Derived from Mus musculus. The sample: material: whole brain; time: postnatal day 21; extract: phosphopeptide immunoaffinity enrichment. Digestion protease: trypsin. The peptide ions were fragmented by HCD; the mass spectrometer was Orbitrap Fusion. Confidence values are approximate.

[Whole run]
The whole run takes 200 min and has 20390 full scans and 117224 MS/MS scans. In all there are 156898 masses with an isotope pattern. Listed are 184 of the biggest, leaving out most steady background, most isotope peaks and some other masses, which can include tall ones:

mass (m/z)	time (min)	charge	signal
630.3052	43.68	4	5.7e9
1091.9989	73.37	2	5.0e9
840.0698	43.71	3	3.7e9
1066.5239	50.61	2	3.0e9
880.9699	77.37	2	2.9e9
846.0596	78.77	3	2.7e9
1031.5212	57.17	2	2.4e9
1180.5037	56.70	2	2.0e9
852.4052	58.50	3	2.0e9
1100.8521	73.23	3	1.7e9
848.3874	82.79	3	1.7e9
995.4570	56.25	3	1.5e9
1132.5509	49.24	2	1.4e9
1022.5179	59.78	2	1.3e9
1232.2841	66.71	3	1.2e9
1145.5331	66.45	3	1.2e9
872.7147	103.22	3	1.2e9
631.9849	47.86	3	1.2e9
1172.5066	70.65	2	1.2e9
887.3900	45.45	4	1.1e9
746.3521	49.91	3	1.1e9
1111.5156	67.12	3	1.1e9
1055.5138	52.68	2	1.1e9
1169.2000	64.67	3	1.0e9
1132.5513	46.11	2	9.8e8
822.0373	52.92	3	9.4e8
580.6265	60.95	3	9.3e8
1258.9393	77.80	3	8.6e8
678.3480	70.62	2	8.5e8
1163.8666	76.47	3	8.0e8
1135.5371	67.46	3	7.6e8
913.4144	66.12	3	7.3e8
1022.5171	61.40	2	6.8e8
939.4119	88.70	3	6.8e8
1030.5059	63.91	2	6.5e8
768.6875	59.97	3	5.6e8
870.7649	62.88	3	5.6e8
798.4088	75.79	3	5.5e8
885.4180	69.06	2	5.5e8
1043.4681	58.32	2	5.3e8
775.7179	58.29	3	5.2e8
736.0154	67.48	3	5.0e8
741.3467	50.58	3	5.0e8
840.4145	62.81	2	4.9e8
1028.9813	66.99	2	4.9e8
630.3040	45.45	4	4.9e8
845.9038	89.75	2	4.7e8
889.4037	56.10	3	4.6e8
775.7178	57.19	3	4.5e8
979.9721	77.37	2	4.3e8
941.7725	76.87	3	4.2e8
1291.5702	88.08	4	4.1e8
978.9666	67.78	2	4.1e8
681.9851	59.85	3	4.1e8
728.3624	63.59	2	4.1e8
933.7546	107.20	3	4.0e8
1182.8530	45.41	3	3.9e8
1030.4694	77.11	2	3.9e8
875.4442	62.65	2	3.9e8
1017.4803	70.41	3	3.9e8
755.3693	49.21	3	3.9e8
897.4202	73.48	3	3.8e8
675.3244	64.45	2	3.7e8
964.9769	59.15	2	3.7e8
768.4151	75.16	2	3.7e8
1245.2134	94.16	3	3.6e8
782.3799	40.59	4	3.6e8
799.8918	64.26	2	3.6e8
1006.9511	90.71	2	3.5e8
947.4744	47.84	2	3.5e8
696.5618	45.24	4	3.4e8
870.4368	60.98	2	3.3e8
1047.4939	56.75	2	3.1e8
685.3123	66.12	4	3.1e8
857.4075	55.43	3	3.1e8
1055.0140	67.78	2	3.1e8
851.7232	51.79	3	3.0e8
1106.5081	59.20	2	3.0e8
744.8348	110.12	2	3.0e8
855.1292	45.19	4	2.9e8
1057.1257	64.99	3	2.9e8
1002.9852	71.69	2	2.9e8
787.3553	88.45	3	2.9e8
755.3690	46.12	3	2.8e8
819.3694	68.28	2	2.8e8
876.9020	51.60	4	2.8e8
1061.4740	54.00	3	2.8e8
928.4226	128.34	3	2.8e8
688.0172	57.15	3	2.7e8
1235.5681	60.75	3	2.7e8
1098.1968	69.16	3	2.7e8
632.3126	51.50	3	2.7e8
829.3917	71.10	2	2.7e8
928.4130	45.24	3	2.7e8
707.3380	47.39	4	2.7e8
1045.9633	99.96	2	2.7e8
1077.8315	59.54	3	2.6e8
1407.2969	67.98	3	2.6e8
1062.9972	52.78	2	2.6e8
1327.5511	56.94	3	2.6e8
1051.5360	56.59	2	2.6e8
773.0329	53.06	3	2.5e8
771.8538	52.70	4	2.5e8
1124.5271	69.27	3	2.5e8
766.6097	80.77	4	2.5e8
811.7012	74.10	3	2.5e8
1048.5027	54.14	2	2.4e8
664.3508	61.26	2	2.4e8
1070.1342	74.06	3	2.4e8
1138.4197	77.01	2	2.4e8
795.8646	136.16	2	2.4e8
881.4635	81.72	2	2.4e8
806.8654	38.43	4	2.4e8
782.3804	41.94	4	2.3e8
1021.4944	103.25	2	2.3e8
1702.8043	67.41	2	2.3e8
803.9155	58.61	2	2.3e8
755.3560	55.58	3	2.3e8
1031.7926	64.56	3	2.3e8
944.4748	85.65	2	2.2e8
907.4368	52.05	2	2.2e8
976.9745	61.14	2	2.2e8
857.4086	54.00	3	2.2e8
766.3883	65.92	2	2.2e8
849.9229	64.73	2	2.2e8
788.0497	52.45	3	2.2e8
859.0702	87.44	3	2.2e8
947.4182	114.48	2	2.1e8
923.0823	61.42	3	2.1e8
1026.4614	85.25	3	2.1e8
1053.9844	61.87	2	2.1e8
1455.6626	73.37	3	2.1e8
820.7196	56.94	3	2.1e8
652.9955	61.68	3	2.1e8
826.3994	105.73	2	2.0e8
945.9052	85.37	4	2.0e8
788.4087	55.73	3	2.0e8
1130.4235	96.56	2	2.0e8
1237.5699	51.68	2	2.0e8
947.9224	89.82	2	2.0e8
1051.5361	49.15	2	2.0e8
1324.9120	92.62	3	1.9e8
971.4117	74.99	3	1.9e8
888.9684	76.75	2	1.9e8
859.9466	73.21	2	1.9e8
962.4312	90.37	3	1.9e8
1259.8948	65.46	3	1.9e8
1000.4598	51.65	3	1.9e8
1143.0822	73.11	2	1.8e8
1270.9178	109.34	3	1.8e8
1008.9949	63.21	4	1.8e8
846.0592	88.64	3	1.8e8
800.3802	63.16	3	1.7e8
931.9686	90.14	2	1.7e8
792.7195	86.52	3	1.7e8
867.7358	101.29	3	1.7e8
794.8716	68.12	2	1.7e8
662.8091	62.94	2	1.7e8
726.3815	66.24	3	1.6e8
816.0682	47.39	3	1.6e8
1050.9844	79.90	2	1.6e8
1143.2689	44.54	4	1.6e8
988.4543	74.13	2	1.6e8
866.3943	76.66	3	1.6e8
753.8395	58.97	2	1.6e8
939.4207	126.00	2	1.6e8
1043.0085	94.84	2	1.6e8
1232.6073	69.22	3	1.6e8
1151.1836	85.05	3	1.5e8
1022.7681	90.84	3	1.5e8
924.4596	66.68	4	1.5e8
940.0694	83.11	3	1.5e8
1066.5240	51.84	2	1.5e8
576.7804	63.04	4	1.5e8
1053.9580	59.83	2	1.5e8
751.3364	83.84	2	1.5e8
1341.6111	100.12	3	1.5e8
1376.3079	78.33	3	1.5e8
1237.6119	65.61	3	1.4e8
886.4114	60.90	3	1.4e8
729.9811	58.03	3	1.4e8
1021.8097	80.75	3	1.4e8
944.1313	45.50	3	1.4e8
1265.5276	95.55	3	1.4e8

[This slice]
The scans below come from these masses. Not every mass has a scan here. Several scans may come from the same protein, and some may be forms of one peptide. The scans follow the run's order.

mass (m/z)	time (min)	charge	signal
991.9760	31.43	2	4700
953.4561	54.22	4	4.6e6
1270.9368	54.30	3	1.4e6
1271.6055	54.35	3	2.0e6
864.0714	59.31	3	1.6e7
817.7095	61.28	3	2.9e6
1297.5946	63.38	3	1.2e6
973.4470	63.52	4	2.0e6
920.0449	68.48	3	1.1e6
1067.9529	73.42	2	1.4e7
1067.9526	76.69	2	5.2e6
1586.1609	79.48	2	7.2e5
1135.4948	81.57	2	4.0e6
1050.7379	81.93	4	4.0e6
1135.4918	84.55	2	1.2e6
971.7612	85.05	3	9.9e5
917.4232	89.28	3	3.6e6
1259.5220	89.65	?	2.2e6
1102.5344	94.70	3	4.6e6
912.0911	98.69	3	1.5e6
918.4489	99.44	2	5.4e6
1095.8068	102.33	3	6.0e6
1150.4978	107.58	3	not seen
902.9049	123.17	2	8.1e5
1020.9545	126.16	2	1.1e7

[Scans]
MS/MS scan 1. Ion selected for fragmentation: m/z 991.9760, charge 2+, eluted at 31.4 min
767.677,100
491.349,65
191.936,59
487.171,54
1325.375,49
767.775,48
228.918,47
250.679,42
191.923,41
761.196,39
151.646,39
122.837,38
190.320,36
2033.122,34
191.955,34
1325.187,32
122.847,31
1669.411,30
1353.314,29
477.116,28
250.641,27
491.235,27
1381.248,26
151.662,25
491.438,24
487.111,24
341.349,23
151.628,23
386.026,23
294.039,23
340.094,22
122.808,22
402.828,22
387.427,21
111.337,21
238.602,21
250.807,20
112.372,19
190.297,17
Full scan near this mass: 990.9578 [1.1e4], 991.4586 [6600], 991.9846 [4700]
Peptide call: not identified

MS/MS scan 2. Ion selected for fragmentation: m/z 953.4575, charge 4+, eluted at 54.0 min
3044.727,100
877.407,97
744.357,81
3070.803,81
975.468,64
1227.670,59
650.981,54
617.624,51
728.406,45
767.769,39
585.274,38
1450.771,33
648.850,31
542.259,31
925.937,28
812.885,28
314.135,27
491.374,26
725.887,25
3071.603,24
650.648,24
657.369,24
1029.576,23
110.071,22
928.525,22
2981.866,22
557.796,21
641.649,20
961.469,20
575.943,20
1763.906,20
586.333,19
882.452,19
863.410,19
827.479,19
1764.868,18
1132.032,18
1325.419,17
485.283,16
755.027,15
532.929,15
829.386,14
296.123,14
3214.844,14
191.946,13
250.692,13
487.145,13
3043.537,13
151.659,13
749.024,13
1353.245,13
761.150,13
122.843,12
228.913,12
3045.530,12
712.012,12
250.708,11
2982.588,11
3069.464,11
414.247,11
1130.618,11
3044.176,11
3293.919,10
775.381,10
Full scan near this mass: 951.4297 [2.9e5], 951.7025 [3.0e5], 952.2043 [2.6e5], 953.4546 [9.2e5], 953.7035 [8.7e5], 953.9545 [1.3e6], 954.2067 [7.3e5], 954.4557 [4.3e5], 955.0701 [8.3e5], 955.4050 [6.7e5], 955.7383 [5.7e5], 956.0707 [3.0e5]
Peptide call: [TMTpro]-SRPPEQDGSGGDHEPVPSEPGS[Phospho]PTTTVAATAAAPR
Conf.: very high, 99%
From: Family with sequence similarity 8, member A1 (Fam8a1, Q3URQ4)
What each peak is:
877.41	b14 2+
744.36	b12 2+
975.47	b16 2+
1227.67	y13
650.98	b16 3+ 13C
617.62	b15 3+
728.41	y8
585.27	b14 3+
1450.77	y16-H3PO4
648.85	y14-H3PO4 2+
542.26	b13 3+
925.94	b15 2+
812.89	b13 2+
314.14	internal-PSE
725.89	y16-H3PO4 2+
650.65	b16 3+
657.37	y7
1029.58	y11
110.07	imm(H)
928.53	y10
557.80	b7 2+
1763.91	y19-H3PO4
586.33	y6
882.45	y19-H3PO4 2+
827.48	y9
1132.03	b19 2+
485.28	y5
755.03	b19 3+
296.12	internal-PSE-H2O
712.01	b18 3+
414.25	y4
1130.62	y12

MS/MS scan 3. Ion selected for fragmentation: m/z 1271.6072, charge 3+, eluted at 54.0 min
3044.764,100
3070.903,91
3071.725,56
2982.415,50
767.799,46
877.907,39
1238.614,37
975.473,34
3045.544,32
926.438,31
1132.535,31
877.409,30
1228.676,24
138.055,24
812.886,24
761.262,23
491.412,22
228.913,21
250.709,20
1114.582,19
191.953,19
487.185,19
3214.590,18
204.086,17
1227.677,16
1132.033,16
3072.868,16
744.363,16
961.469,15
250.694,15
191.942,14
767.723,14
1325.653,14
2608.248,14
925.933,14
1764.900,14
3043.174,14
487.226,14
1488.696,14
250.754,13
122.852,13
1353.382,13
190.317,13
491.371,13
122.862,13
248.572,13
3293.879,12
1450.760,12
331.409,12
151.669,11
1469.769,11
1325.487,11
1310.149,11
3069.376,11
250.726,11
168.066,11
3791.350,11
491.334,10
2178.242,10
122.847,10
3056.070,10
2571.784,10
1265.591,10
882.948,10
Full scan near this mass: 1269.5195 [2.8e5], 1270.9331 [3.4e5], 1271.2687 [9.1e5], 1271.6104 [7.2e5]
Peptide call: [TMTpro]-SRPPEQDGSGGDHEPVPSEPGS[Phospho]PTTTVAATAAAPR with an M+2 precursor
Conf.: high, 90%
From: Family with sequence similarity 8, member A1 (Fam8a1, Q3URQ4)
What each peak is:
877.91	b14 2+ 13C
975.47	b16 2+
926.44	b15 2+ 13C
1132.54	b19 2+ 13C
877.41	b14 2+
1228.68	y13 13C
812.89	b13 2+
1114.58	b7
1227.68	y13
1132.03	b19 2+
744.36	b12 2+
925.93	b15 2+
1450.76	y16-H3PO4
3069.38	y31

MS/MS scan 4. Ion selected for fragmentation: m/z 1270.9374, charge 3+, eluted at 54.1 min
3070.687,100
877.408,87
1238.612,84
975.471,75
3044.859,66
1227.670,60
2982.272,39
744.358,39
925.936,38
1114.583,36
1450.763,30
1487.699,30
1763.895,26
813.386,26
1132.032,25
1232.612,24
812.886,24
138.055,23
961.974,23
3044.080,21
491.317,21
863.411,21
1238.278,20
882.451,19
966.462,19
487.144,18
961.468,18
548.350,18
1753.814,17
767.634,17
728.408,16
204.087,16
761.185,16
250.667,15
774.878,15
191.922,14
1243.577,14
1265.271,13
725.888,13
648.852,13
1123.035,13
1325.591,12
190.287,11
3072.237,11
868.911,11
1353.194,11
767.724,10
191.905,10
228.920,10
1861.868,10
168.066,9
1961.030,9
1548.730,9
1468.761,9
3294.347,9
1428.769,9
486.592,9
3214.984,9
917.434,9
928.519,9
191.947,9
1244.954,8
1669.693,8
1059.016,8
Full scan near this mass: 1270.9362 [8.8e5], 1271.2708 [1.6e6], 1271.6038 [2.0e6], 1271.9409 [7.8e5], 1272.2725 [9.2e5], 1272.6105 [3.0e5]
The same neutral mass as scan 2, at another charge and at about the same time. Recurring here: that scan's b13 2+, b14 2+, b15 2+, b16 2+, b19 2+, y8, y10 and y13.
Peptide call: [TMTpro]-SRPPEQDGSGGDHEPVPSEPGS[Phospho]PTTTVAATAAAPR
Conf.: high, 90%
From: Family with sequence similarity 8, member A1 (Fam8a1, Q3URQ4)
What each peak is:
877.41	b14 2+
1238.61	parent-H3PO4 3+ 13C
975.47	b16 2+
1227.67	y13
744.36	b12 2+
925.94	b15 2+
1114.58	b7
1450.76	y16-H3PO4
1487.70	b12
1763.90	y19-H3PO4
813.39	b13 2+ 13C
1132.03	b19 2+
812.89	b13 2+
1238.28	parent-H3PO4 3+
882.45	y19-H3PO4 2+
966.46	b16-H2O 2+
548.35	b2
1753.81	b14
728.41	y8
774.88	y16 2+
1243.58	b22-H3PO4 2+
1265.27	parent-NH3 3+
725.89	y16-H3PO4 2+
648.85	y14-H3PO4 2+
1123.04	b19-H2O 2+
1861.87	y19
1548.73	y16
928.52	y10

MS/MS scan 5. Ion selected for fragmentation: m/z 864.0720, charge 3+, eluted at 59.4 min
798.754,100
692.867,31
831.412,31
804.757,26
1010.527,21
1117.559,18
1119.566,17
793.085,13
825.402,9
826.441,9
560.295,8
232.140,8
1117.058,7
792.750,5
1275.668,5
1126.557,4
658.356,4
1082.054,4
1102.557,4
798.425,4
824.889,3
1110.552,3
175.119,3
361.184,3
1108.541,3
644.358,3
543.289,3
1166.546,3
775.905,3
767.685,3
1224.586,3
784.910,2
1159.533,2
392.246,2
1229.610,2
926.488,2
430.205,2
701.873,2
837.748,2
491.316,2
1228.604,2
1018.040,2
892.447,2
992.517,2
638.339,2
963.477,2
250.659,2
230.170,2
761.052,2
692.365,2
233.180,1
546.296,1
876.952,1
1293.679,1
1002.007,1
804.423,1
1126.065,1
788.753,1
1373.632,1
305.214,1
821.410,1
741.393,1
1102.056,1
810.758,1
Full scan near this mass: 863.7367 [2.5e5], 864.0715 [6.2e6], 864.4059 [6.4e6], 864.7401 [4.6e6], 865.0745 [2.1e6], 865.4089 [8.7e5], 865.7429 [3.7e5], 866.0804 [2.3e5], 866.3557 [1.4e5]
Peptide call: [TMTpro]-SGGGSGGGAARPVS[Phospho]PSPSVLS[Phospho]EGR
Conf.: very high, 98%
From: Calcium-dependent secretion activator 2 (Cadps2, Q8BYR5)
What each peak is:
692.87	b14-H3PO4 2+
831.41	parent-H3PO4 3+
1010.53	y10-H3PO4
826.44	y8-H3PO4
560.30	b11 2+
232.14	y2
658.36	b13 2+
1102.56	b11-NH3
824.89	b16-H2O 2+
175.12	y1
361.18	y3
543.29	y5-H3PO4
784.91	b16-H3PO4 2+
392.25	b1
926.49	b19-H3PO4 2+
430.21	y4-H3PO4
892.45	b9
963.48	b10
876.95	b18-H3PO4 2+
305.21	whole tag
821.41	b8
741.39	b15-H3PO4 2+

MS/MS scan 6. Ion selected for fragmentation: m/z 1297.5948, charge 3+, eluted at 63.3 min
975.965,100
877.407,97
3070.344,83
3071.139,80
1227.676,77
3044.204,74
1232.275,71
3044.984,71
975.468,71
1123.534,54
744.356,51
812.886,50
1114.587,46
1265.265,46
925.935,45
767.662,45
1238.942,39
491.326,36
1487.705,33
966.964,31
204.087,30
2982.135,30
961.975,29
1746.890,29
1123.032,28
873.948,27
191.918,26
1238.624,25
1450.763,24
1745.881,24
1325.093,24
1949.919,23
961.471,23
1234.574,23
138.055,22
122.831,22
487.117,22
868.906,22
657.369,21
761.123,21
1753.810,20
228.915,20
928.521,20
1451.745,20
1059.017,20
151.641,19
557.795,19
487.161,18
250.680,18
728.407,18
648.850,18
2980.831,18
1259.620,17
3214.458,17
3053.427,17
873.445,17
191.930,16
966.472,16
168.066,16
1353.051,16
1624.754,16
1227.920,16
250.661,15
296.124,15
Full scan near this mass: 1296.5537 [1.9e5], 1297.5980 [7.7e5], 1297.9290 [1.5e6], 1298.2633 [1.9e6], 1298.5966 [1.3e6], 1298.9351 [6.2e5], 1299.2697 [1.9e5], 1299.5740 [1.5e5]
Compared with scan 2, the neutral mass is about 79.96 Da heavier. The peaks in common include that scan's b13 2+, b14 2+, b15 2+, b16 2+, y7, y8, y10 and y13.
Peptide call: [TMTpro]-SRPPEQDGSGGDHEPVPS[Phospho]EPGS[Phospho]PTTTVAATAAAPR
Conf.: high, 90%
From: Family with sequence similarity 8, member A1 (Fam8a1, Q3URQ4)
What each peak is:
975.97	b16 2+ 13C
877.41	b14 2+
1227.68	y13
975.47	b16 2+
1123.53	b19-H3PO4 2+ 13C
744.36	b12 2+
812.89	b13 2+
1114.59	b7
925.94	b15 2+
1487.71	b12
966.96	b16-NH3 2+
1123.03	b19-H3PO4 2+
1450.76	y16-H3PO4
1949.92	b16
657.37	y7
1753.81	b14
928.52	y10
557.80	b7 2+
728.41	y8
648.85	y14-H3PO4 2+
966.47	b16-H2O 2+
1624.75	b13

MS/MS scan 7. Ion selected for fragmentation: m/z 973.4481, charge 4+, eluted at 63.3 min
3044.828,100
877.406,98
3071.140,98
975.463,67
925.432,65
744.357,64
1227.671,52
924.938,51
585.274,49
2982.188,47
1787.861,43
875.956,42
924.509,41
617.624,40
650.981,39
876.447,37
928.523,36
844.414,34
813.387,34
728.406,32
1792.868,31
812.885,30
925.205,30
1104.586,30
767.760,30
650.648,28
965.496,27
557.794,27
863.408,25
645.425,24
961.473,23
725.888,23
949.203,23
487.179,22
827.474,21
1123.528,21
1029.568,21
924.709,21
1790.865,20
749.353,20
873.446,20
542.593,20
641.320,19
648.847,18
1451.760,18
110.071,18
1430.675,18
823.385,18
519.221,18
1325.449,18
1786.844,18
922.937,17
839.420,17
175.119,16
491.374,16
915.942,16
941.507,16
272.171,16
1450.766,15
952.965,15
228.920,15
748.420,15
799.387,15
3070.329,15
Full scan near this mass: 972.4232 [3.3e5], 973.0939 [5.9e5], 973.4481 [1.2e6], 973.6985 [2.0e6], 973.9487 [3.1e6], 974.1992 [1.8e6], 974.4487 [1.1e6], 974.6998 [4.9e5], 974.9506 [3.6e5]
Same neutral mass as scan 6, in a different charge state and at about the same time. The peaks in common include scan 6's b7 2+, b12 2+, b13 2+, b14 2+, b16 2+, y8, y10 and y13.
Peptide call: [TMTpro]-SRPPEQDGSGGDHEPVPS[Phospho]EPGS[Phospho]PTTTVAATAAAPR
Conf.: high, 90%
From: Family with sequence similarity 8, member A1 (Fam8a1, Q3URQ4)
What each peak is:
877.41	b14 2+
975.46	b16 2+
744.36	b12 2+
1227.67	y13
585.27	b14 3+
617.62	b15 3+
650.98	b16 3+ 13C
928.52	y10
813.39	b13 2+ 13C
728.41	y8
812.89	b13 2+
650.65	b16 3+
557.79	b7 2+
725.89	y16-H3PO4 2+
827.47	y9
1029.57	y11
648.85	y14-H3PO4 2+
1451.76	y16-H3PO4 13C
110.07	imm(H)
175.12	y1
272.17	y2
1450.77	y16-H3PO4

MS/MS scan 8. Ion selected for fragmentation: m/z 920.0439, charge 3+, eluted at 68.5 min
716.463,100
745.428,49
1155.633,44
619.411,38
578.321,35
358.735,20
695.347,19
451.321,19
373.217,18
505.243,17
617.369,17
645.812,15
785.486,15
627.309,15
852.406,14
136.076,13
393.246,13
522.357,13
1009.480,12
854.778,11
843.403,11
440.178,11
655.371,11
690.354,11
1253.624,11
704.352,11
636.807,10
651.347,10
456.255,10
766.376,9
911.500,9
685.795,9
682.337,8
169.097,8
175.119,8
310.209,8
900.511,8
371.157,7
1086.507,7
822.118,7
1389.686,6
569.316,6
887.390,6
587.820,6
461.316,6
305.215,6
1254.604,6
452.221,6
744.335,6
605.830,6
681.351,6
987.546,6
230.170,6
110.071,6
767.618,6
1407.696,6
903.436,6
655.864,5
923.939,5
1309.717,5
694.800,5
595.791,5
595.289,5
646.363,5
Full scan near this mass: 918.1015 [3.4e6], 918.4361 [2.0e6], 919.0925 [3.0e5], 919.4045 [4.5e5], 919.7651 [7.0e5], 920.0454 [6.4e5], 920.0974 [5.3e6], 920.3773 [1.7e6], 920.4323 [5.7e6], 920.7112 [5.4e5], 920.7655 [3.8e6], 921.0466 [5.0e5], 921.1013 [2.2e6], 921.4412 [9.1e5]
Peptide call: [TMTpro]-PGYDDYADS[Phospho]DEDQHDAYLER
Conf.: low, 50%
Alternatives: [TMTpro]-PGYDDY[Phospho]ADSDEDQHDAYLER (very low, 20%)
From: FACT complex subunit SSRP1 (Ssrp1, Q08943), if the peptide is right
What each peak is for the first candidate:
852.41	b5
136.08	imm(Y)
651.35	y5
766.38	y6
175.12	y1
1086.51	b7
887.39	parent-H3PO4 3+
305.22	whole tag
452.22	y7 2+
110.07	imm(H)
903.44	y7

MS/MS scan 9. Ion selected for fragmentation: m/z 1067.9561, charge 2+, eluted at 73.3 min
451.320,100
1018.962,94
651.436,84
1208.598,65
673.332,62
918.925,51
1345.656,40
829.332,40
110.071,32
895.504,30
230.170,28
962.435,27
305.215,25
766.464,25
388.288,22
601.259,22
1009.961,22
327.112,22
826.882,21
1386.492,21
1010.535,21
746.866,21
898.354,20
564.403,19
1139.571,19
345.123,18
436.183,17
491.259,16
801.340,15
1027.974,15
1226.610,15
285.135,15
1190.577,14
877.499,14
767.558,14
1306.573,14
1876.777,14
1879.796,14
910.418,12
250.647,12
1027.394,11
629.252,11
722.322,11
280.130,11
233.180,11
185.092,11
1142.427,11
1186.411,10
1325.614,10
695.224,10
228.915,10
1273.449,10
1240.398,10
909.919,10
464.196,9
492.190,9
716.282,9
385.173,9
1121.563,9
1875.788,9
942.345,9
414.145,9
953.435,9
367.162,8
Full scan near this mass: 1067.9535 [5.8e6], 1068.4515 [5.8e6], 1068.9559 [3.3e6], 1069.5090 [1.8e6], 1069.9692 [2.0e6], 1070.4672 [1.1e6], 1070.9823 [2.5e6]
Peptide call: [Acetyl]-ASPSC[Carbamidomethyl]FHS[Phospho]EDEDSLK[TMTpro]
Conf.: very high, 99%
From: cAMP-dependent protein kinase type I-beta regulatory subunit (Prkar1b, P12849)
What each peak is:
451.32	y1
1018.96	parent-H3PO4 2+
651.44	y3
1208.60	y8-H3PO4
673.33	y9-H3PO4 2+
918.93	y13-H3PO4 2+
1345.66	y9-H3PO4
829.33	b7
110.07	imm(H)
895.50	y5
962.44	y14-H3PO4 2+
305.22	whole tag
766.46	y4
327.11	internal-PSC[Carbamidomethyl]-H2O
826.88	y11-H3PO4 2+
1386.49	b12-H3PO4
1010.54	y6
746.87	y10-H3PO4 2+
898.35	b8-H3PO4
564.40	y2
1139.57	y7
345.12	internal-PSC[Carbamidomethyl]
801.34	a7
285.14	internal-FH
877.50	y5-H2O
1306.57	y8
1027.39	b9-H3PO4
629.25	internal-PSC[Carbamidomethyl]FH
722.32	y9 2+
280.13	b3-H2O
185.09	internal-SP
1142.43	b10-H3PO4
1240.40	b10
492.19	internal-PSC[Carbamidomethyl]F
385.17	b4
1121.56	y7-H2O
367.16	b4-H2O

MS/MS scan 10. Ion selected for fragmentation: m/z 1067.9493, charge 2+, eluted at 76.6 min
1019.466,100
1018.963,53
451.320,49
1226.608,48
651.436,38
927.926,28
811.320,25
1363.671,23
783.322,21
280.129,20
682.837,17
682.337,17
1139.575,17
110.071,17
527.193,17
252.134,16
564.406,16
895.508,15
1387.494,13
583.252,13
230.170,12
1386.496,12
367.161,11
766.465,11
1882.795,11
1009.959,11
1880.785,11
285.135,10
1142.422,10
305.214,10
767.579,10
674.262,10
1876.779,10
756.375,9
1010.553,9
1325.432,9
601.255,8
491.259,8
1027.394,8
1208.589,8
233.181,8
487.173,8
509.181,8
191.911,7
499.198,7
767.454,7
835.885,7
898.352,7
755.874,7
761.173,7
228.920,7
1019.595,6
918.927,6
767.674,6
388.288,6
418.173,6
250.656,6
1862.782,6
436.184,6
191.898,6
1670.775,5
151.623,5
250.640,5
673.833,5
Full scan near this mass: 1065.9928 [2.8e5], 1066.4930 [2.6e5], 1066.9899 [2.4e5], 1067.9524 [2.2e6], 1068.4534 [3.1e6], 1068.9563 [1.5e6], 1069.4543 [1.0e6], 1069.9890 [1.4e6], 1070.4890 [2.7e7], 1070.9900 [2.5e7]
Same precursor as scan 9, but 3 min later. A modification may sit on another residue here, which would move the fragments between the two sites. Recurring here: that scan's y1, y2, y3, y4, y5 and y7.
Peptide call: [Acetyl]-AS[Phospho]PSC[Carbamidomethyl]FHSEDEDSLK[TMTpro]
Conf.: high, 85%
Alternatives: [Acetyl]-ASPS[Phospho]C[Carbamidomethyl]FHSEDEDSLK[TMTpro] (very low, 15%)
From: cAMP-dependent protein kinase type I-beta regulatory subunit (Prkar1b, P12849)
What each peak is for the first candidate:
1019.47	parent-H3PO4 2+ 13C
1018.96	parent-H3PO4 2+
451.32	y1
1226.61	y8
651.44	y3
927.93	y13 2+
811.32	b7-H3PO4
1363.67	y9
280.13	b3-H3PO4
682.84	y9 2+ 13C
682.34	y9 2+
1139.58	y7
110.07	imm(H)
527.19	b5-H3PO4
564.41	y2
895.51	y5
1387.49	b12-H3PO4 13C
1386.50	b12-H3PO4
367.16	b4-H3PO4
766.47	y4
285.14	internal-FH
1142.42	b10-H3PO4
305.21	whole tag
674.26	b6-H3PO4
756.38	y10 2+ 13C
1027.39	b9-H3PO4
1208.59	y8-H2O
835.89	y11 2+
898.35	b8-H3PO4
755.87	y10 2+
918.93	y13-H2O 2+
1670.78	y11
673.83	y9-NH3 2+

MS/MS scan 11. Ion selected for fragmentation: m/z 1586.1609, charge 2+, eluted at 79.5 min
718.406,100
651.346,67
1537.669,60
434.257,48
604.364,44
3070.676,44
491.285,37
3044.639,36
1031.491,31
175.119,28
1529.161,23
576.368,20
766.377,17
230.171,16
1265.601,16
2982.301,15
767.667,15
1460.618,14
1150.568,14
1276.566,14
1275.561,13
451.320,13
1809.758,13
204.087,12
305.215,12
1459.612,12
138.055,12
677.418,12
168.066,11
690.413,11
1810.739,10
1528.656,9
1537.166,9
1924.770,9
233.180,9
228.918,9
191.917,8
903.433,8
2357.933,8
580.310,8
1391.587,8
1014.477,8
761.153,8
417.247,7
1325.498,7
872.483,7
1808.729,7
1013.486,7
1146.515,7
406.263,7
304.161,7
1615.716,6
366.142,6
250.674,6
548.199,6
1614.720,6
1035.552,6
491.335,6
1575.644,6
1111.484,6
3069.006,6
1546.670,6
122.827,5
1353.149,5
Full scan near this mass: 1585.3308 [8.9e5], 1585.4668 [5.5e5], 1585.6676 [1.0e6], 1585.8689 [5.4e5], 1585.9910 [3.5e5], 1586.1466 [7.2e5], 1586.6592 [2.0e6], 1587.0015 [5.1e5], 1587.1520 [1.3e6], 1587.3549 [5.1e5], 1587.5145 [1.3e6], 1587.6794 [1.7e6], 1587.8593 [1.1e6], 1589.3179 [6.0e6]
Peptide call: [TMTpro]-EGINPGYDDYADS[Phospho]DEDQHDAYLER
Conf.: very high, 99%
From: FACT complex subunit SSRP1 (Ssrp1, Q08943)
What each peak is:
718.41	b4
651.35	y5
434.26	b1
604.36	b3
491.29	b2
1031.49	y8
175.12	y1
576.37	a3
766.38	y6
1265.60	b9
1460.62	y12-H3PO4 13C
1150.57	b8
1276.57	y10 13C
1275.56	y10
305.22	whole tag
1459.61	y12-H3PO4
690.41	a4
1537.17	parent-H3PO4 2+
903.43	y7
580.31	y4
1014.48	y8-NH3
417.25	y3
872.48	b6
1808.73	y15-H3PO4
1013.49	y8-H2O
1146.52	y9
406.26	a1
304.16	y2
1615.72	b12 13C
548.20	internal-PGYDD
1614.72	b12
1035.55	b7

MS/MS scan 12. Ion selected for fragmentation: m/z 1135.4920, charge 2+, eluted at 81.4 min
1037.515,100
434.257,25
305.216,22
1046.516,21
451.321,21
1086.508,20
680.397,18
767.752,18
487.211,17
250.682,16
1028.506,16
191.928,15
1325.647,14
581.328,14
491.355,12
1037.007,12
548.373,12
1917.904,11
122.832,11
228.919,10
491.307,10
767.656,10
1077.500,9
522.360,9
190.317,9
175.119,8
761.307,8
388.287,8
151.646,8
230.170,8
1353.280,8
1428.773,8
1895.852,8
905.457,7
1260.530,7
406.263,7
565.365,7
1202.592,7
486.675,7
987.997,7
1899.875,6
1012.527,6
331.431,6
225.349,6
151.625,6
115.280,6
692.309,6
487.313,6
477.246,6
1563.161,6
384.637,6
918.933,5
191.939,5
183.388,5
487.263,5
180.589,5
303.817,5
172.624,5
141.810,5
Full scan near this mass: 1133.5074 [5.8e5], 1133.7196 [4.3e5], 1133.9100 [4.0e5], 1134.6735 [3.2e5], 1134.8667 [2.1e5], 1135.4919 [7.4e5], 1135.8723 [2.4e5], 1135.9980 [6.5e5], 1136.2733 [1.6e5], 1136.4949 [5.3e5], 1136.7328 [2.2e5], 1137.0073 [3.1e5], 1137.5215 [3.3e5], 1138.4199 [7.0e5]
Peptide call: [TMTpro]-EFVS[Phospho]S[Phospho]DESSSGENK[TMTpro]
Conf.: moderate, 80%
From: FACT complex subunit SSRP1 (Ssrp1, Q08943), if the peptide is right
What each peak is:
434.26	b1
305.22	whole tag
451.32	y1
1086.51	parent-H3PO4 2+
680.40	b3
581.33	b2
406.26	a1
565.37	y2
1012.53	y7

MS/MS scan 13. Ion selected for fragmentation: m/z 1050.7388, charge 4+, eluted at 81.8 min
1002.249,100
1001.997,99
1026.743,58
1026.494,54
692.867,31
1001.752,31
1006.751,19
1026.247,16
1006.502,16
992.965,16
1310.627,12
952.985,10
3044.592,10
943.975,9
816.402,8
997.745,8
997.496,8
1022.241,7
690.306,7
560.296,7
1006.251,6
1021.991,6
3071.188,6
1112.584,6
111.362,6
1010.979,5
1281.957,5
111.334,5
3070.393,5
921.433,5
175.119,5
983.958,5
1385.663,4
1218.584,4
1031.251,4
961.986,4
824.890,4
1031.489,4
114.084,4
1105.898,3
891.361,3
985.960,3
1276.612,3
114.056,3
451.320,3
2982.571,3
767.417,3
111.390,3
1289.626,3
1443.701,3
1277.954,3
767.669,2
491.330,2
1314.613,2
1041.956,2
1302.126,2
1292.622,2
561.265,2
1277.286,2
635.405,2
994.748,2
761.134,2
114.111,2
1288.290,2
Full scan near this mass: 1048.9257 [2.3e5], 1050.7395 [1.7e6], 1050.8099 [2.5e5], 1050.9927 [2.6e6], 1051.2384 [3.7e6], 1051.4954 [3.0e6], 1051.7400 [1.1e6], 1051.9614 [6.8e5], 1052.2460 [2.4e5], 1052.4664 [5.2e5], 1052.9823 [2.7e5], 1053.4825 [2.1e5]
Peptide call: [TMTpro]-SGGGSGGGAARPVS[Phospho]PS[Phospho]PSVLSEGRNEPELQLDEEQER
Conf.: low, 55%
Alternatives: [TMTpro]-SGGGSGGGAARPVS[Phospho]PSPSVLS[Phospho]EGRNEPELQLDEEQER (very low, 15%); [TMTpro]-SGGGSGGGAARPVS[Phospho]PSPS[Phospho]VLSEGRNEPELQLDEEQER (very low, 15%)
From: Calcium-dependent secretion activator 2 (Cadps2, Q8BYR5)
What each peak is for the first candidate:
1026.74	parent-H3PO4 4+ 13C2
1026.49	parent-H3PO4 4+ 13C
692.87	b14-H3PO4 2+
1026.25	parent-H3PO4 4+
1310.63	y23-H3PO4 2+
690.31	y5
560.30	b11 2+
921.43	y15 2+
175.12	y1
1385.66	y11
1218.58	y21-H2O 2+
824.89	b16-H3PO4 2+
985.96	y16 2+
561.27	y4

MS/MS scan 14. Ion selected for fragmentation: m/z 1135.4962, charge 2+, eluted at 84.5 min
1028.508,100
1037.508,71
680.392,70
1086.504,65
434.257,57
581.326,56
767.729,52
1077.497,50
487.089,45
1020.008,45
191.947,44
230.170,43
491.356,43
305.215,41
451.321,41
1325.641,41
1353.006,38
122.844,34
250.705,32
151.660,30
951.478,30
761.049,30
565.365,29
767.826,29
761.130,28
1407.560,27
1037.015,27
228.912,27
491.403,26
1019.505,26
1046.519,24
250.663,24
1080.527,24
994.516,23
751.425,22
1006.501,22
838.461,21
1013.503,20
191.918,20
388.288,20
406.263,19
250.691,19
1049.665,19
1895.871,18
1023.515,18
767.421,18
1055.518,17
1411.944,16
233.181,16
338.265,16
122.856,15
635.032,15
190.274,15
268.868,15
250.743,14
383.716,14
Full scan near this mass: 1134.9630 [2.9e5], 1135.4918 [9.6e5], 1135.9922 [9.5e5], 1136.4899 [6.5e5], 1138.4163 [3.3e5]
Peptide call: [TMTpro]-EFVSS[Phospho]DESS[Phospho]SGENK[TMTpro]
Conf.: low, 50%
Alternatives: [TMTpro]-EFVSS[Phospho]DES[Phospho]SSGENK[TMTpro] (very low, 35%)
From: FACT complex subunit SSRP1 (Ssrp1, Q08943)
What each peak is for the first candidate:
680.39	b3
1086.50	parent-H3PO4 2+
434.26	b1
581.33	b2
305.22	whole tag
451.32	y1
951.48	b6-H3PO4
565.37	y2
1080.53	b7-H3PO4
994.52	y7-H3PO4
751.43	y4
838.46	y5
406.26	a1
767.42	b4

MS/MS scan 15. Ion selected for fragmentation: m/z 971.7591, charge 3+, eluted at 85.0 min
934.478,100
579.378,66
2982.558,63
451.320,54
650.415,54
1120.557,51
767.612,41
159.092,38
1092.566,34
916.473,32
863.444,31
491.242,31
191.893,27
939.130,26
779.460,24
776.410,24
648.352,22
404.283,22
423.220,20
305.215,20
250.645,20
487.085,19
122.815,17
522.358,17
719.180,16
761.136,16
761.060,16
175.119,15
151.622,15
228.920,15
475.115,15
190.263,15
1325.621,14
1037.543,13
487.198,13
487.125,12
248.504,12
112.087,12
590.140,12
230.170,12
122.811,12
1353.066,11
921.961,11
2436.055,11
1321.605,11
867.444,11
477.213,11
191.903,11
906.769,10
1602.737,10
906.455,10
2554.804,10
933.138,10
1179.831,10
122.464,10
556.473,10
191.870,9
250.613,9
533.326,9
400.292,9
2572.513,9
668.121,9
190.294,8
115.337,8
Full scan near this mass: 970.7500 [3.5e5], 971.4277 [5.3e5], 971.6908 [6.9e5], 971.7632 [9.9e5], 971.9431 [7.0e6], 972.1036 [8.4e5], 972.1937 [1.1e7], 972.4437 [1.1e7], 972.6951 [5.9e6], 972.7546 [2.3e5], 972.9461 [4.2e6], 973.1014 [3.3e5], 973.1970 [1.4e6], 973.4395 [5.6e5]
Peptide call: [TMTpro]-VEDQSAWPS[Phospho]M[Oxidation]DDDEEEAGAK[TMTpro]
Conf.: very high, 99%
From: Transmembrane protein 115 (Tmem115, Q9WUH1)
What each peak is:
934.48	b6
579.38	y3
451.32	y1
650.42	y4
1120.56	b7
159.09	imm(W)
1092.57	a7
916.47	b6-H2O
863.44	b5
779.46	y5
776.41	b4
648.35	b3
404.28	b1
305.22	whole tag
522.36	y2
1037.54	y7
533.33	b2

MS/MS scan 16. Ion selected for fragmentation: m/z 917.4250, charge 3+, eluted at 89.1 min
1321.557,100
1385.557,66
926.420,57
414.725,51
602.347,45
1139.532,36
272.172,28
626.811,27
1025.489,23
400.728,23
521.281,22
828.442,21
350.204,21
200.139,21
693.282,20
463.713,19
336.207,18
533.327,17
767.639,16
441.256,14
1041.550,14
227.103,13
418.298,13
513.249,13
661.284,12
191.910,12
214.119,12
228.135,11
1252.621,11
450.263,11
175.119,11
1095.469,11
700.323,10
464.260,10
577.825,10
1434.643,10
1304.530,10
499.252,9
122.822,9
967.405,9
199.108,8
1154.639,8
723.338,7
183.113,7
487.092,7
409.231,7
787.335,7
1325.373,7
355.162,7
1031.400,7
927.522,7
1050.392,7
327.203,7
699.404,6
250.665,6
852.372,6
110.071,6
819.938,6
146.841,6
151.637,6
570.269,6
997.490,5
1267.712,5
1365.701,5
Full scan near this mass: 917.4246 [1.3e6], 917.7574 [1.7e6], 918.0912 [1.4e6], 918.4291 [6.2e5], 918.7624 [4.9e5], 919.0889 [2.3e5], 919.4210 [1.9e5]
Peptide call: [TMTpro]-LDS[Phospho]PEVNIIPEQDEC[Carbamidomethyl]M[Oxidation]AHPR
Conf.: very high, 99%
From: NK-tumor recognition protein (Nktr, P30415)
What each peak is:
1321.56	y11-CH4SO
1385.56	y11
926.42	b5
602.35	b3-H3PO4
1139.53	b7
272.17	y2
1025.49	b6
828.44	b5-H3PO4
200.14	internal-NI-CO
693.28	y11 2+
533.33	b2
1041.55	b7-H3PO4
227.10	internal-PE
418.30	b1
661.28	y11-CH4SO 2+
214.12	internal-VN
228.14	internal-NI
1252.62	b8
175.12	y1
1095.47	y9-CH4SO
700.32	b3
1434.64	y12-CH4SO
967.41	y8-CH4SO
199.11	internal-PE-CO
1154.64	b8-H3PO4
723.34	y6-CH4SO
409.23	y3
787.34	y6
355.16	internal-PEQ
1031.40	y8
327.20	internal-VNI
699.40	b4-H3PO4
110.07	imm(H)
997.49	a6
1267.71	b9-H3PO4
1365.70	b9

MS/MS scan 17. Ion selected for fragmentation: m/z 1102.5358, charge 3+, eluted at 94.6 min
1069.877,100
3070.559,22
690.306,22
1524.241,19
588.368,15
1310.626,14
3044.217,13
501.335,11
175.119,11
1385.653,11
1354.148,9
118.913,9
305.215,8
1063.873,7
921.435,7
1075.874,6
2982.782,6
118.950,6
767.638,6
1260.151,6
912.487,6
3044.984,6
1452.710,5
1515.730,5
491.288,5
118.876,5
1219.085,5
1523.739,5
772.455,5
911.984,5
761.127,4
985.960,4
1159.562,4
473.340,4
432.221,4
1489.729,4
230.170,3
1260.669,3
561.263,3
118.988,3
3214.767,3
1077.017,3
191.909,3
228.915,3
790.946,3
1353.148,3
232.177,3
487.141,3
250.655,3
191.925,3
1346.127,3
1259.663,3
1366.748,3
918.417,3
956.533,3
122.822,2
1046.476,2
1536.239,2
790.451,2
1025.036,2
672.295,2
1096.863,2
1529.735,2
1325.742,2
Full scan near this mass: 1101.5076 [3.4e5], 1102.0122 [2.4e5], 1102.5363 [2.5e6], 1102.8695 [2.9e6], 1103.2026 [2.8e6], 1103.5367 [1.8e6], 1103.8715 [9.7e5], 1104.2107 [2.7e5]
Peptide call: [TMTpro]-PVSPSPSVLS[Phospho]EGRNEPELQLDEEQER
Conf.: high, 95%
From: Calcium-dependent secretion activator 2 (Cadps2, Q8BYR5)
What each peak is:
1069.88	parent-H3PO4 3+
690.31	y5
588.37	b3
1310.63	y23-H3PO4 2+
501.34	b2
175.12	y1
1385.65	y11
1354.15	y24-H3PO4 2+
305.22	whole tag
921.44	y15 2+
912.49	b15-H3PO4 2+ 13C
772.46	b5
911.98	b15-H3PO4 2+
985.96	y16 2+
1159.56	y9
473.34	a2
432.22	y3
561.26	y4
1077.02	y18-H3PO4 2+
1259.66	b21-H3PO4 2+
1366.75	b11-H3PO4
918.42	y7
956.53	b7
1046.48	y8
1025.04	b17-H3PO4 2+
672.30	y5-H2O
1096.86	parent-NH3 3+

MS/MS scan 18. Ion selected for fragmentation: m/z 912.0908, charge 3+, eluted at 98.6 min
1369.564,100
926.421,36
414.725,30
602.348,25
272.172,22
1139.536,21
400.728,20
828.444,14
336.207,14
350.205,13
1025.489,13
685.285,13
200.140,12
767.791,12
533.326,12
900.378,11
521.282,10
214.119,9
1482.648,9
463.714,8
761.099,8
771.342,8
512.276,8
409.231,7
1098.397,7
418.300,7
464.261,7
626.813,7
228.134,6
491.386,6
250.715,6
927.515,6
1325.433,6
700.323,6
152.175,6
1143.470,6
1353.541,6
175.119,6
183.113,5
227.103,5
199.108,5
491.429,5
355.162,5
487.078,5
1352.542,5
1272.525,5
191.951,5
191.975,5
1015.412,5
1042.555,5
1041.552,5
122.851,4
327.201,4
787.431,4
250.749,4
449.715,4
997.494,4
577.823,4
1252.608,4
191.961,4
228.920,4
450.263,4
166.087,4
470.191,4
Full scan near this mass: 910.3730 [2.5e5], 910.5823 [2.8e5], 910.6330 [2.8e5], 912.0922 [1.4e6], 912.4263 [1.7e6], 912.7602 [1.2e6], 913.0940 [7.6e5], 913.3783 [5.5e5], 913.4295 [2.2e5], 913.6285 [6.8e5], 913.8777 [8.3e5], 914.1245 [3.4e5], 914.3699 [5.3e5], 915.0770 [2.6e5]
Against scan 16, the neutral mass is about 16.00 Da lighter. Shared peaks include that scan's b3, b5, b6, b7, b8, y1, y2 and y3. Shifted by that mass, divided by the ion's charge: scan 16's y6 to 771.34, y8 to 1015.41, y11 to 1369.56, y11 2+ to 685.29.
Peptide call: [TMTpro]-LDS[Phospho]PEVNIIPEQDEC[Carbamidomethyl]MAHPR
Conf.: very high, 99%
From: NK-tumor recognition protein (Nktr, P30415)
What each peak is:
1369.56	y11
926.42	b5
602.35	b3-H3PO4
272.17	y2
1139.54	b7
828.44	b5-H3PO4
1025.49	b6
685.29	y11 2+
200.14	internal-NI-CO
533.33	b2
900.38	y7
214.12	internal-VN
1482.65	y12
771.34	y6
409.23	y3
418.30	b1
228.13	internal-NI
927.52	b6-H3PO4
700.32	b3
1143.47	y9
1353.54	y11-NH3 13C
175.12	y1
227.10	internal-PE
199.11	internal-PE-CO
355.16	internal-PEQ
1352.54	y11-NH3
1015.41	y8
1042.56	b7-H3PO4 13C
1041.55	b7-H3PO4
327.20	internal-VNI
997.49	a6
1252.61	b8
470.19	internal-PEQD

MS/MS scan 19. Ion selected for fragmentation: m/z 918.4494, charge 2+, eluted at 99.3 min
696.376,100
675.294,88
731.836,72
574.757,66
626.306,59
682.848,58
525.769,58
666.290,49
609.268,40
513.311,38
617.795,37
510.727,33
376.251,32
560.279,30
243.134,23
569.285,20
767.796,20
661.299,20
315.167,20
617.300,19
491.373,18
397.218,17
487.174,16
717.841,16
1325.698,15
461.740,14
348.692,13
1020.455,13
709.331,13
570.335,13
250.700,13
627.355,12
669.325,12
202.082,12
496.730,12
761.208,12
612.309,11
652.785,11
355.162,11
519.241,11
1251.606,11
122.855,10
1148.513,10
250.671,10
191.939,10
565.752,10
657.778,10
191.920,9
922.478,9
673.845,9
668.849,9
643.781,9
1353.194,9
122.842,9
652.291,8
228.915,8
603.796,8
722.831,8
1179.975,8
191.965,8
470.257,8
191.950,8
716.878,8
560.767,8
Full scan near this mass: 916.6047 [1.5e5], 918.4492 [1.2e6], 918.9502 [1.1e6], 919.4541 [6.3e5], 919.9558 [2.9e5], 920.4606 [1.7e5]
Peptide call: [TMTpro]-AHGGS[Phospho]PEQSNLLEI
Conf.: very high, 99%
From: Transcription factor Sp7 (Sp7, Q8VI67)
What each peak is:
696.38	b5-H3PO4
675.29	b10 2+
731.84	b11 2+
574.76	b8 2+
626.31	b10-H3PO4 2+
682.85	b11-H3PO4 2+
525.77	b8-H3PO4 2+
666.29	b10-H2O 2+
609.27	b9-H2O 2+
513.31	b2
510.73	b7 2+
376.25	b1
243.13	y2-H2O
569.29	b9-H3PO4 2+
315.17	internal-SNL
461.74	b7-H3PO4 2+
1020.46	b7
570.34	b3
627.36	b4
669.33	internal-PEQSNL
202.08	internal-SN
355.16	internal-PEQ
1251.61	b10-H3PO4
1148.51	b8
565.75	b8-H2O 2+
922.48	b7-H3PO4
722.83	b11-H2O 2+

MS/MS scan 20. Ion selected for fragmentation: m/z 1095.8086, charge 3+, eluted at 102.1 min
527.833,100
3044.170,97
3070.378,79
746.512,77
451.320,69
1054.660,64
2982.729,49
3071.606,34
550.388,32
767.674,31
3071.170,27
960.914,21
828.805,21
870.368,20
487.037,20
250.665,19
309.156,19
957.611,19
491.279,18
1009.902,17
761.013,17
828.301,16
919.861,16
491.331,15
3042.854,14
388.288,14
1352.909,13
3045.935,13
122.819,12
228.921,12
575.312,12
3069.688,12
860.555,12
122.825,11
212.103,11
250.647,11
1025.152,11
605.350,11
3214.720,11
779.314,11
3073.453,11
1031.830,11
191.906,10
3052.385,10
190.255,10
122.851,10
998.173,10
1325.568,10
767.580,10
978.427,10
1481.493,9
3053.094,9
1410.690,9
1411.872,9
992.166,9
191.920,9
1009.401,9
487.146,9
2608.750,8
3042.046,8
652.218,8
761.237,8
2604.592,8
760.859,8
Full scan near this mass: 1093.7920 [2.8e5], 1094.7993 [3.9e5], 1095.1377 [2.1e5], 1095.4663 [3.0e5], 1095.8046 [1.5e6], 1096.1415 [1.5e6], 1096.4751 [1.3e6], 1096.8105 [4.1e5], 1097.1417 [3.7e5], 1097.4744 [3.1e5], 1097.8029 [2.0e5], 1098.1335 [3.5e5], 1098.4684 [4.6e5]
Peptide call: [TMTpro]-SNS[Phospho]QC[Carbamidomethyl]DS[Phospho]HDEEIS[Phospho]PTPPNPVVK[TMTpro]
Conf.: low, 45%
Alternatives: [TMTpro]-SNS[Phospho]QC[Carbamidomethyl]DS[Phospho]HDEEISPT[Phospho]PPNPVVK[TMTpro] (very low, 20%); [TMTpro]-S[Phospho]NSQC[Carbamidomethyl]DS[Phospho]HDEEIS[Phospho]PTPPNPVVK[TMTpro] (very low, 15%); [TMTpro]-S[Phospho]NSQC[Carbamidomethyl]DS[Phospho]HDEEISPT[Phospho]PPNPVVK[TMTpro] (very low, 5%)
From: cAMP-dependent protein kinase type I-beta regulatory subunit (Prkar1b, P12849)
What each peak is for the first candidate:
527.83	y7 2+
746.51	y4
451.32	y1
1054.66	y7
550.39	y2
828.81	b11-H3PO4 2+ 13C
309.16	internal-PPN
957.61	y6
828.30	b11-H3PO4 2+
575.31	b3-H3PO4
860.56	y5
978.43	b6-H3PO4

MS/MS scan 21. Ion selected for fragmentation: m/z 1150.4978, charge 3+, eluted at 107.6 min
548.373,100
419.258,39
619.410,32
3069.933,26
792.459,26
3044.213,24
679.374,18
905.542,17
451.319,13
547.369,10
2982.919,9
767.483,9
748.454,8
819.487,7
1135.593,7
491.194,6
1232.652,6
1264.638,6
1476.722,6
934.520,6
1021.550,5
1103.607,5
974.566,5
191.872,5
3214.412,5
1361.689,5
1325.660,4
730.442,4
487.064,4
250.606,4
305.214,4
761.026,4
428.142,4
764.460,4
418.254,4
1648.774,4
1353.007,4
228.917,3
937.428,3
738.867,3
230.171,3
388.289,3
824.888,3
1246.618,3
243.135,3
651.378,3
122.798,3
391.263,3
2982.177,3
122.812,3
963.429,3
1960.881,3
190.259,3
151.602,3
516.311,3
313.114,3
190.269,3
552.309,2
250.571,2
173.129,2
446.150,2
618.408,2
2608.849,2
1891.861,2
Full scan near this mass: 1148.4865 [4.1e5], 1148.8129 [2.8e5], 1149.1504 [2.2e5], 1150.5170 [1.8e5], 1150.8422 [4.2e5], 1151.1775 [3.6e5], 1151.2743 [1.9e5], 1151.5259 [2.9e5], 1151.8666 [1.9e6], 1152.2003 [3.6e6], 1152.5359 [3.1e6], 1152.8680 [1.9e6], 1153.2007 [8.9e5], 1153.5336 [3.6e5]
Peptide call: unassigned

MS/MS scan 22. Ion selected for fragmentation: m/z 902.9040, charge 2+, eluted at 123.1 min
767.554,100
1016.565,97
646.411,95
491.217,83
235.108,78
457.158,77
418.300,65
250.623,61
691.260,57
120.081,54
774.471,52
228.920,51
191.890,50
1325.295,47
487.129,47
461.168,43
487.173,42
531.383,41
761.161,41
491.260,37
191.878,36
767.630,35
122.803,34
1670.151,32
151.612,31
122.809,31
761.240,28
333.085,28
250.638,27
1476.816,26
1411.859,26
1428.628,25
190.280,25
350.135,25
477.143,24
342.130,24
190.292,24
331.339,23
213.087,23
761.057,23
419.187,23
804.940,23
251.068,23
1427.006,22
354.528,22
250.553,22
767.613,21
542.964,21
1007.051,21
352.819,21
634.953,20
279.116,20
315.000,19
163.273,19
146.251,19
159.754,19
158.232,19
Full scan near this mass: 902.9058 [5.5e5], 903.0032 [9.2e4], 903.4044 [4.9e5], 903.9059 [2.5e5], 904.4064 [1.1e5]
Peptide call: [TMTpro]-LLDQQNPDEDFS[Phospho]
Conf.: very high, 99%
From: Adapter molecule crk (Crk, Q64010)
What each peak is:
1016.57	b6
646.41	b3
235.11	y2-H3PO4
457.16	internal-PDED
418.30	b1
691.26	y6-H3PO4
120.08	imm(F)
774.47	b4
531.38	b2
333.09	y2
350.14	y3-H3PO4
342.13	internal-PDE

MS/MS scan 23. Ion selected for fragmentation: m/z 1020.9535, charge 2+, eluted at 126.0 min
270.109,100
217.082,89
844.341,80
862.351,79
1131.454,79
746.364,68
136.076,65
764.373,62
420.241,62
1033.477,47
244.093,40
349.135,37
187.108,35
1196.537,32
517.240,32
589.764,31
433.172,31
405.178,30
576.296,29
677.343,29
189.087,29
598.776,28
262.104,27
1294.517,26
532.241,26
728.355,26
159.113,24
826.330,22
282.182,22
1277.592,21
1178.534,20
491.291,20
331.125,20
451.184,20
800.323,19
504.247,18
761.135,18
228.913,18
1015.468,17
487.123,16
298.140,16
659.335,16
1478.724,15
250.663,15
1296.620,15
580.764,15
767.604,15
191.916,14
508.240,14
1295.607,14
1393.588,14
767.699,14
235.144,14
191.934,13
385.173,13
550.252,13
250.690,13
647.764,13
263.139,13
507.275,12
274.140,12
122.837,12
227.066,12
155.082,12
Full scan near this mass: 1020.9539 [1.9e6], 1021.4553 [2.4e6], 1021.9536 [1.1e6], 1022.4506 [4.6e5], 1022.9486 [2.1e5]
Peptide call: [TMTpro]-DSS[Phospho]TSPGDYVLSVSEN
Conf.: low, 55%
Alternatives: [TMTpro]-DSSTS[Phospho]PGDYVLSVSEN (very low, 30%); [TMTpro]-DSST[Phospho]SPGDYVLSVSEN (very low, 10%)
From: Adapter molecule crk (Crk, Q64010)
What each peak is for the first candidate:
270.11	internal-PGD
217.08	internal-SE
844.34	b5-H2O
862.35	b5
1131.45	b8
136.08	imm(Y)
764.37	b5-H3PO4
420.24	b1
1033.48	b8-H3PO4
244.09	y2-H2O
349.14	y3
187.11	internal-SV
1196.54	b9-H3PO4
433.17	internal-PGDY
576.30	b3-H3PO4
677.34	b4-H3PO4
189.09	internal-TS
262.10	y2
1294.52	b9
532.24	internal-PGDYV
159.11	internal-SV-CO
331.13	y3-H2O
1296.62	b10-H3PO4 13C
1295.61	b10-H3PO4
1393.59	b10
235.14	internal-YV-CO
263.14	internal-YV
507.28	b2
274.14	internal-SVS
155.08	internal-PG

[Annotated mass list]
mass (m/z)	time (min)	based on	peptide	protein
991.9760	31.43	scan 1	unlabelled	-
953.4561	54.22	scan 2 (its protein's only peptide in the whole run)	[TMTpro]-SRPPEQDGSGGDHEPVPSEPGS[Phospho]PTTTVAATAAAPR	Fam8a1 (rests on one peptide)
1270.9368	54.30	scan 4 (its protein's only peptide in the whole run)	[TMTpro]-SRPPEQDGSGGDHEPVPSEPGS[Phospho]PTTTVAATAAAPR	Fam8a1 (rests on one peptide)
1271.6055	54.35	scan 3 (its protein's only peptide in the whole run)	[TMTpro]-SRPPEQDGSGGDHEPVPSEPGS[Phospho]PTTTVAATAAAPR with an M+2 precursor	Fam8a1 (rests on one peptide)
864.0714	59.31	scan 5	[TMTpro]-SGGGSGGGAARPVS[Phospho]PSPSVLS[Phospho]EGR	Cadps2
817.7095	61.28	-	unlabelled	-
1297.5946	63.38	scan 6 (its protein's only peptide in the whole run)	[TMTpro]-SRPPEQDGSGGDHEPVPS[Phospho]EPGS[Phospho]PTTTVAATAAAPR	Fam8a1 (rests on one peptide)
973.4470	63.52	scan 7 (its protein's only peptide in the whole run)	[TMTpro]-SRPPEQDGSGGDHEPVPS[Phospho]EPGS[Phospho]PTTTVAATAAAPR	Fam8a1 (rests on one peptide)
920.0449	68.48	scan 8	[TMTpro]-PGYDDYADS[Phospho]DEDQHDAYLER (uncertain)	Ssrp1, if the peptide is right
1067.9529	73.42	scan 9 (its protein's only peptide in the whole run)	[Acetyl]-ASPSC[Carbamidomethyl]FHS[Phospho]EDEDSLK[TMTpro]	Prkar1b (rests on one peptide)
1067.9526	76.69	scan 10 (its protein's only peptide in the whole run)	[Acetyl]-AS[Phospho]PSC[Carbamidomethyl]FHSEDEDSLK[TMTpro] (site uncertain)	Prkar1b (rests on one peptide)
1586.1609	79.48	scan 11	[TMTpro]-EGINPGYDDYADS[Phospho]DEDQHDAYLER	Ssrp1
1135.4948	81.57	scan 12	[TMTpro]-EFVS[Phospho]S[Phospho]DESSSGENK[TMTpro] (uncertain)	Ssrp1, if the peptide is right
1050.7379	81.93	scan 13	[TMTpro]-SGGGSGGGAARPVS[Phospho]PS[Phospho]PSVLSEGRNEPELQLDEEQER (site uncertain)	Cadps2
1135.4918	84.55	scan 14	[TMTpro]-EFVSS[Phospho]DESS[Phospho]SGENK[TMTpro] (site uncertain)	Ssrp1
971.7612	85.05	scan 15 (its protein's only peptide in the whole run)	[TMTpro]-VEDQSAWPS[Phospho]M[Oxidation]DDDEEEAGAK[TMTpro]	Tmem115 (rests on one peptide)
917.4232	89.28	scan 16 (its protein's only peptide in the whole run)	[TMTpro]-LDS[Phospho]PEVNIIPEQDEC[Carbamidomethyl]M[Oxidation]AHPR	Nktr (rests on one peptide)
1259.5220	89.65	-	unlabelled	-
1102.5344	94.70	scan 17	[TMTpro]-PVSPSPSVLS[Phospho]EGRNEPELQLDEEQER	Cadps2
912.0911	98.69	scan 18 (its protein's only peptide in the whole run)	[TMTpro]-LDS[Phospho]PEVNIIPEQDEC[Carbamidomethyl]MAHPR	Nktr (rests on one peptide)
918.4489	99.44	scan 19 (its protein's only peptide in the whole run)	[TMTpro]-AHGGS[Phospho]PEQSNLLEI	Sp7 (rests on one peptide)
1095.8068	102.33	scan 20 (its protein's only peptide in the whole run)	[TMTpro]-SNS[Phospho]QC[Carbamidomethyl]DS[Phospho]HDEEIS[Phospho]PTPPNPVVK[TMTpro] (site uncertain)	Prkar1b (rests on one peptide)
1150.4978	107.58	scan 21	unlabelled	-
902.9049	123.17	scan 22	[TMTpro]-LLDQQNPDEDFS[Phospho]	Crk
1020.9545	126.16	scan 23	[TMTpro]-DSS[Phospho]TSPGDYVLSVSEN (site uncertain)	Crk

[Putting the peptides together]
- Scans 5, 13 and 17: 3 peptides of Calcium-dependent secretion activator 2 (Cadps2, Q8BYR5). These scans cover residues 48-84 of its 1297 residues.
- Scans 9, 10 and 20: 2 peptides of cAMP-dependent protein kinase type I-beta regulatory subunit (Prkar1b, P12849). These scans cover residues 2-16 and 71-92 of its 381 residues.
- Scans 11 and 14: 2 peptides of FACT complex subunit SSRP1 (Ssrp1, Q08943). These scans cover residues 432-455 and 664-677 of its 708 residues. Scans 8 and 12 may belong here too.
- Scans 22 and 23: 2 peptides of Adapter molecule crk (Crk, Q64010). These scans cover residues 39-54 and 293-304 of its 304 residues.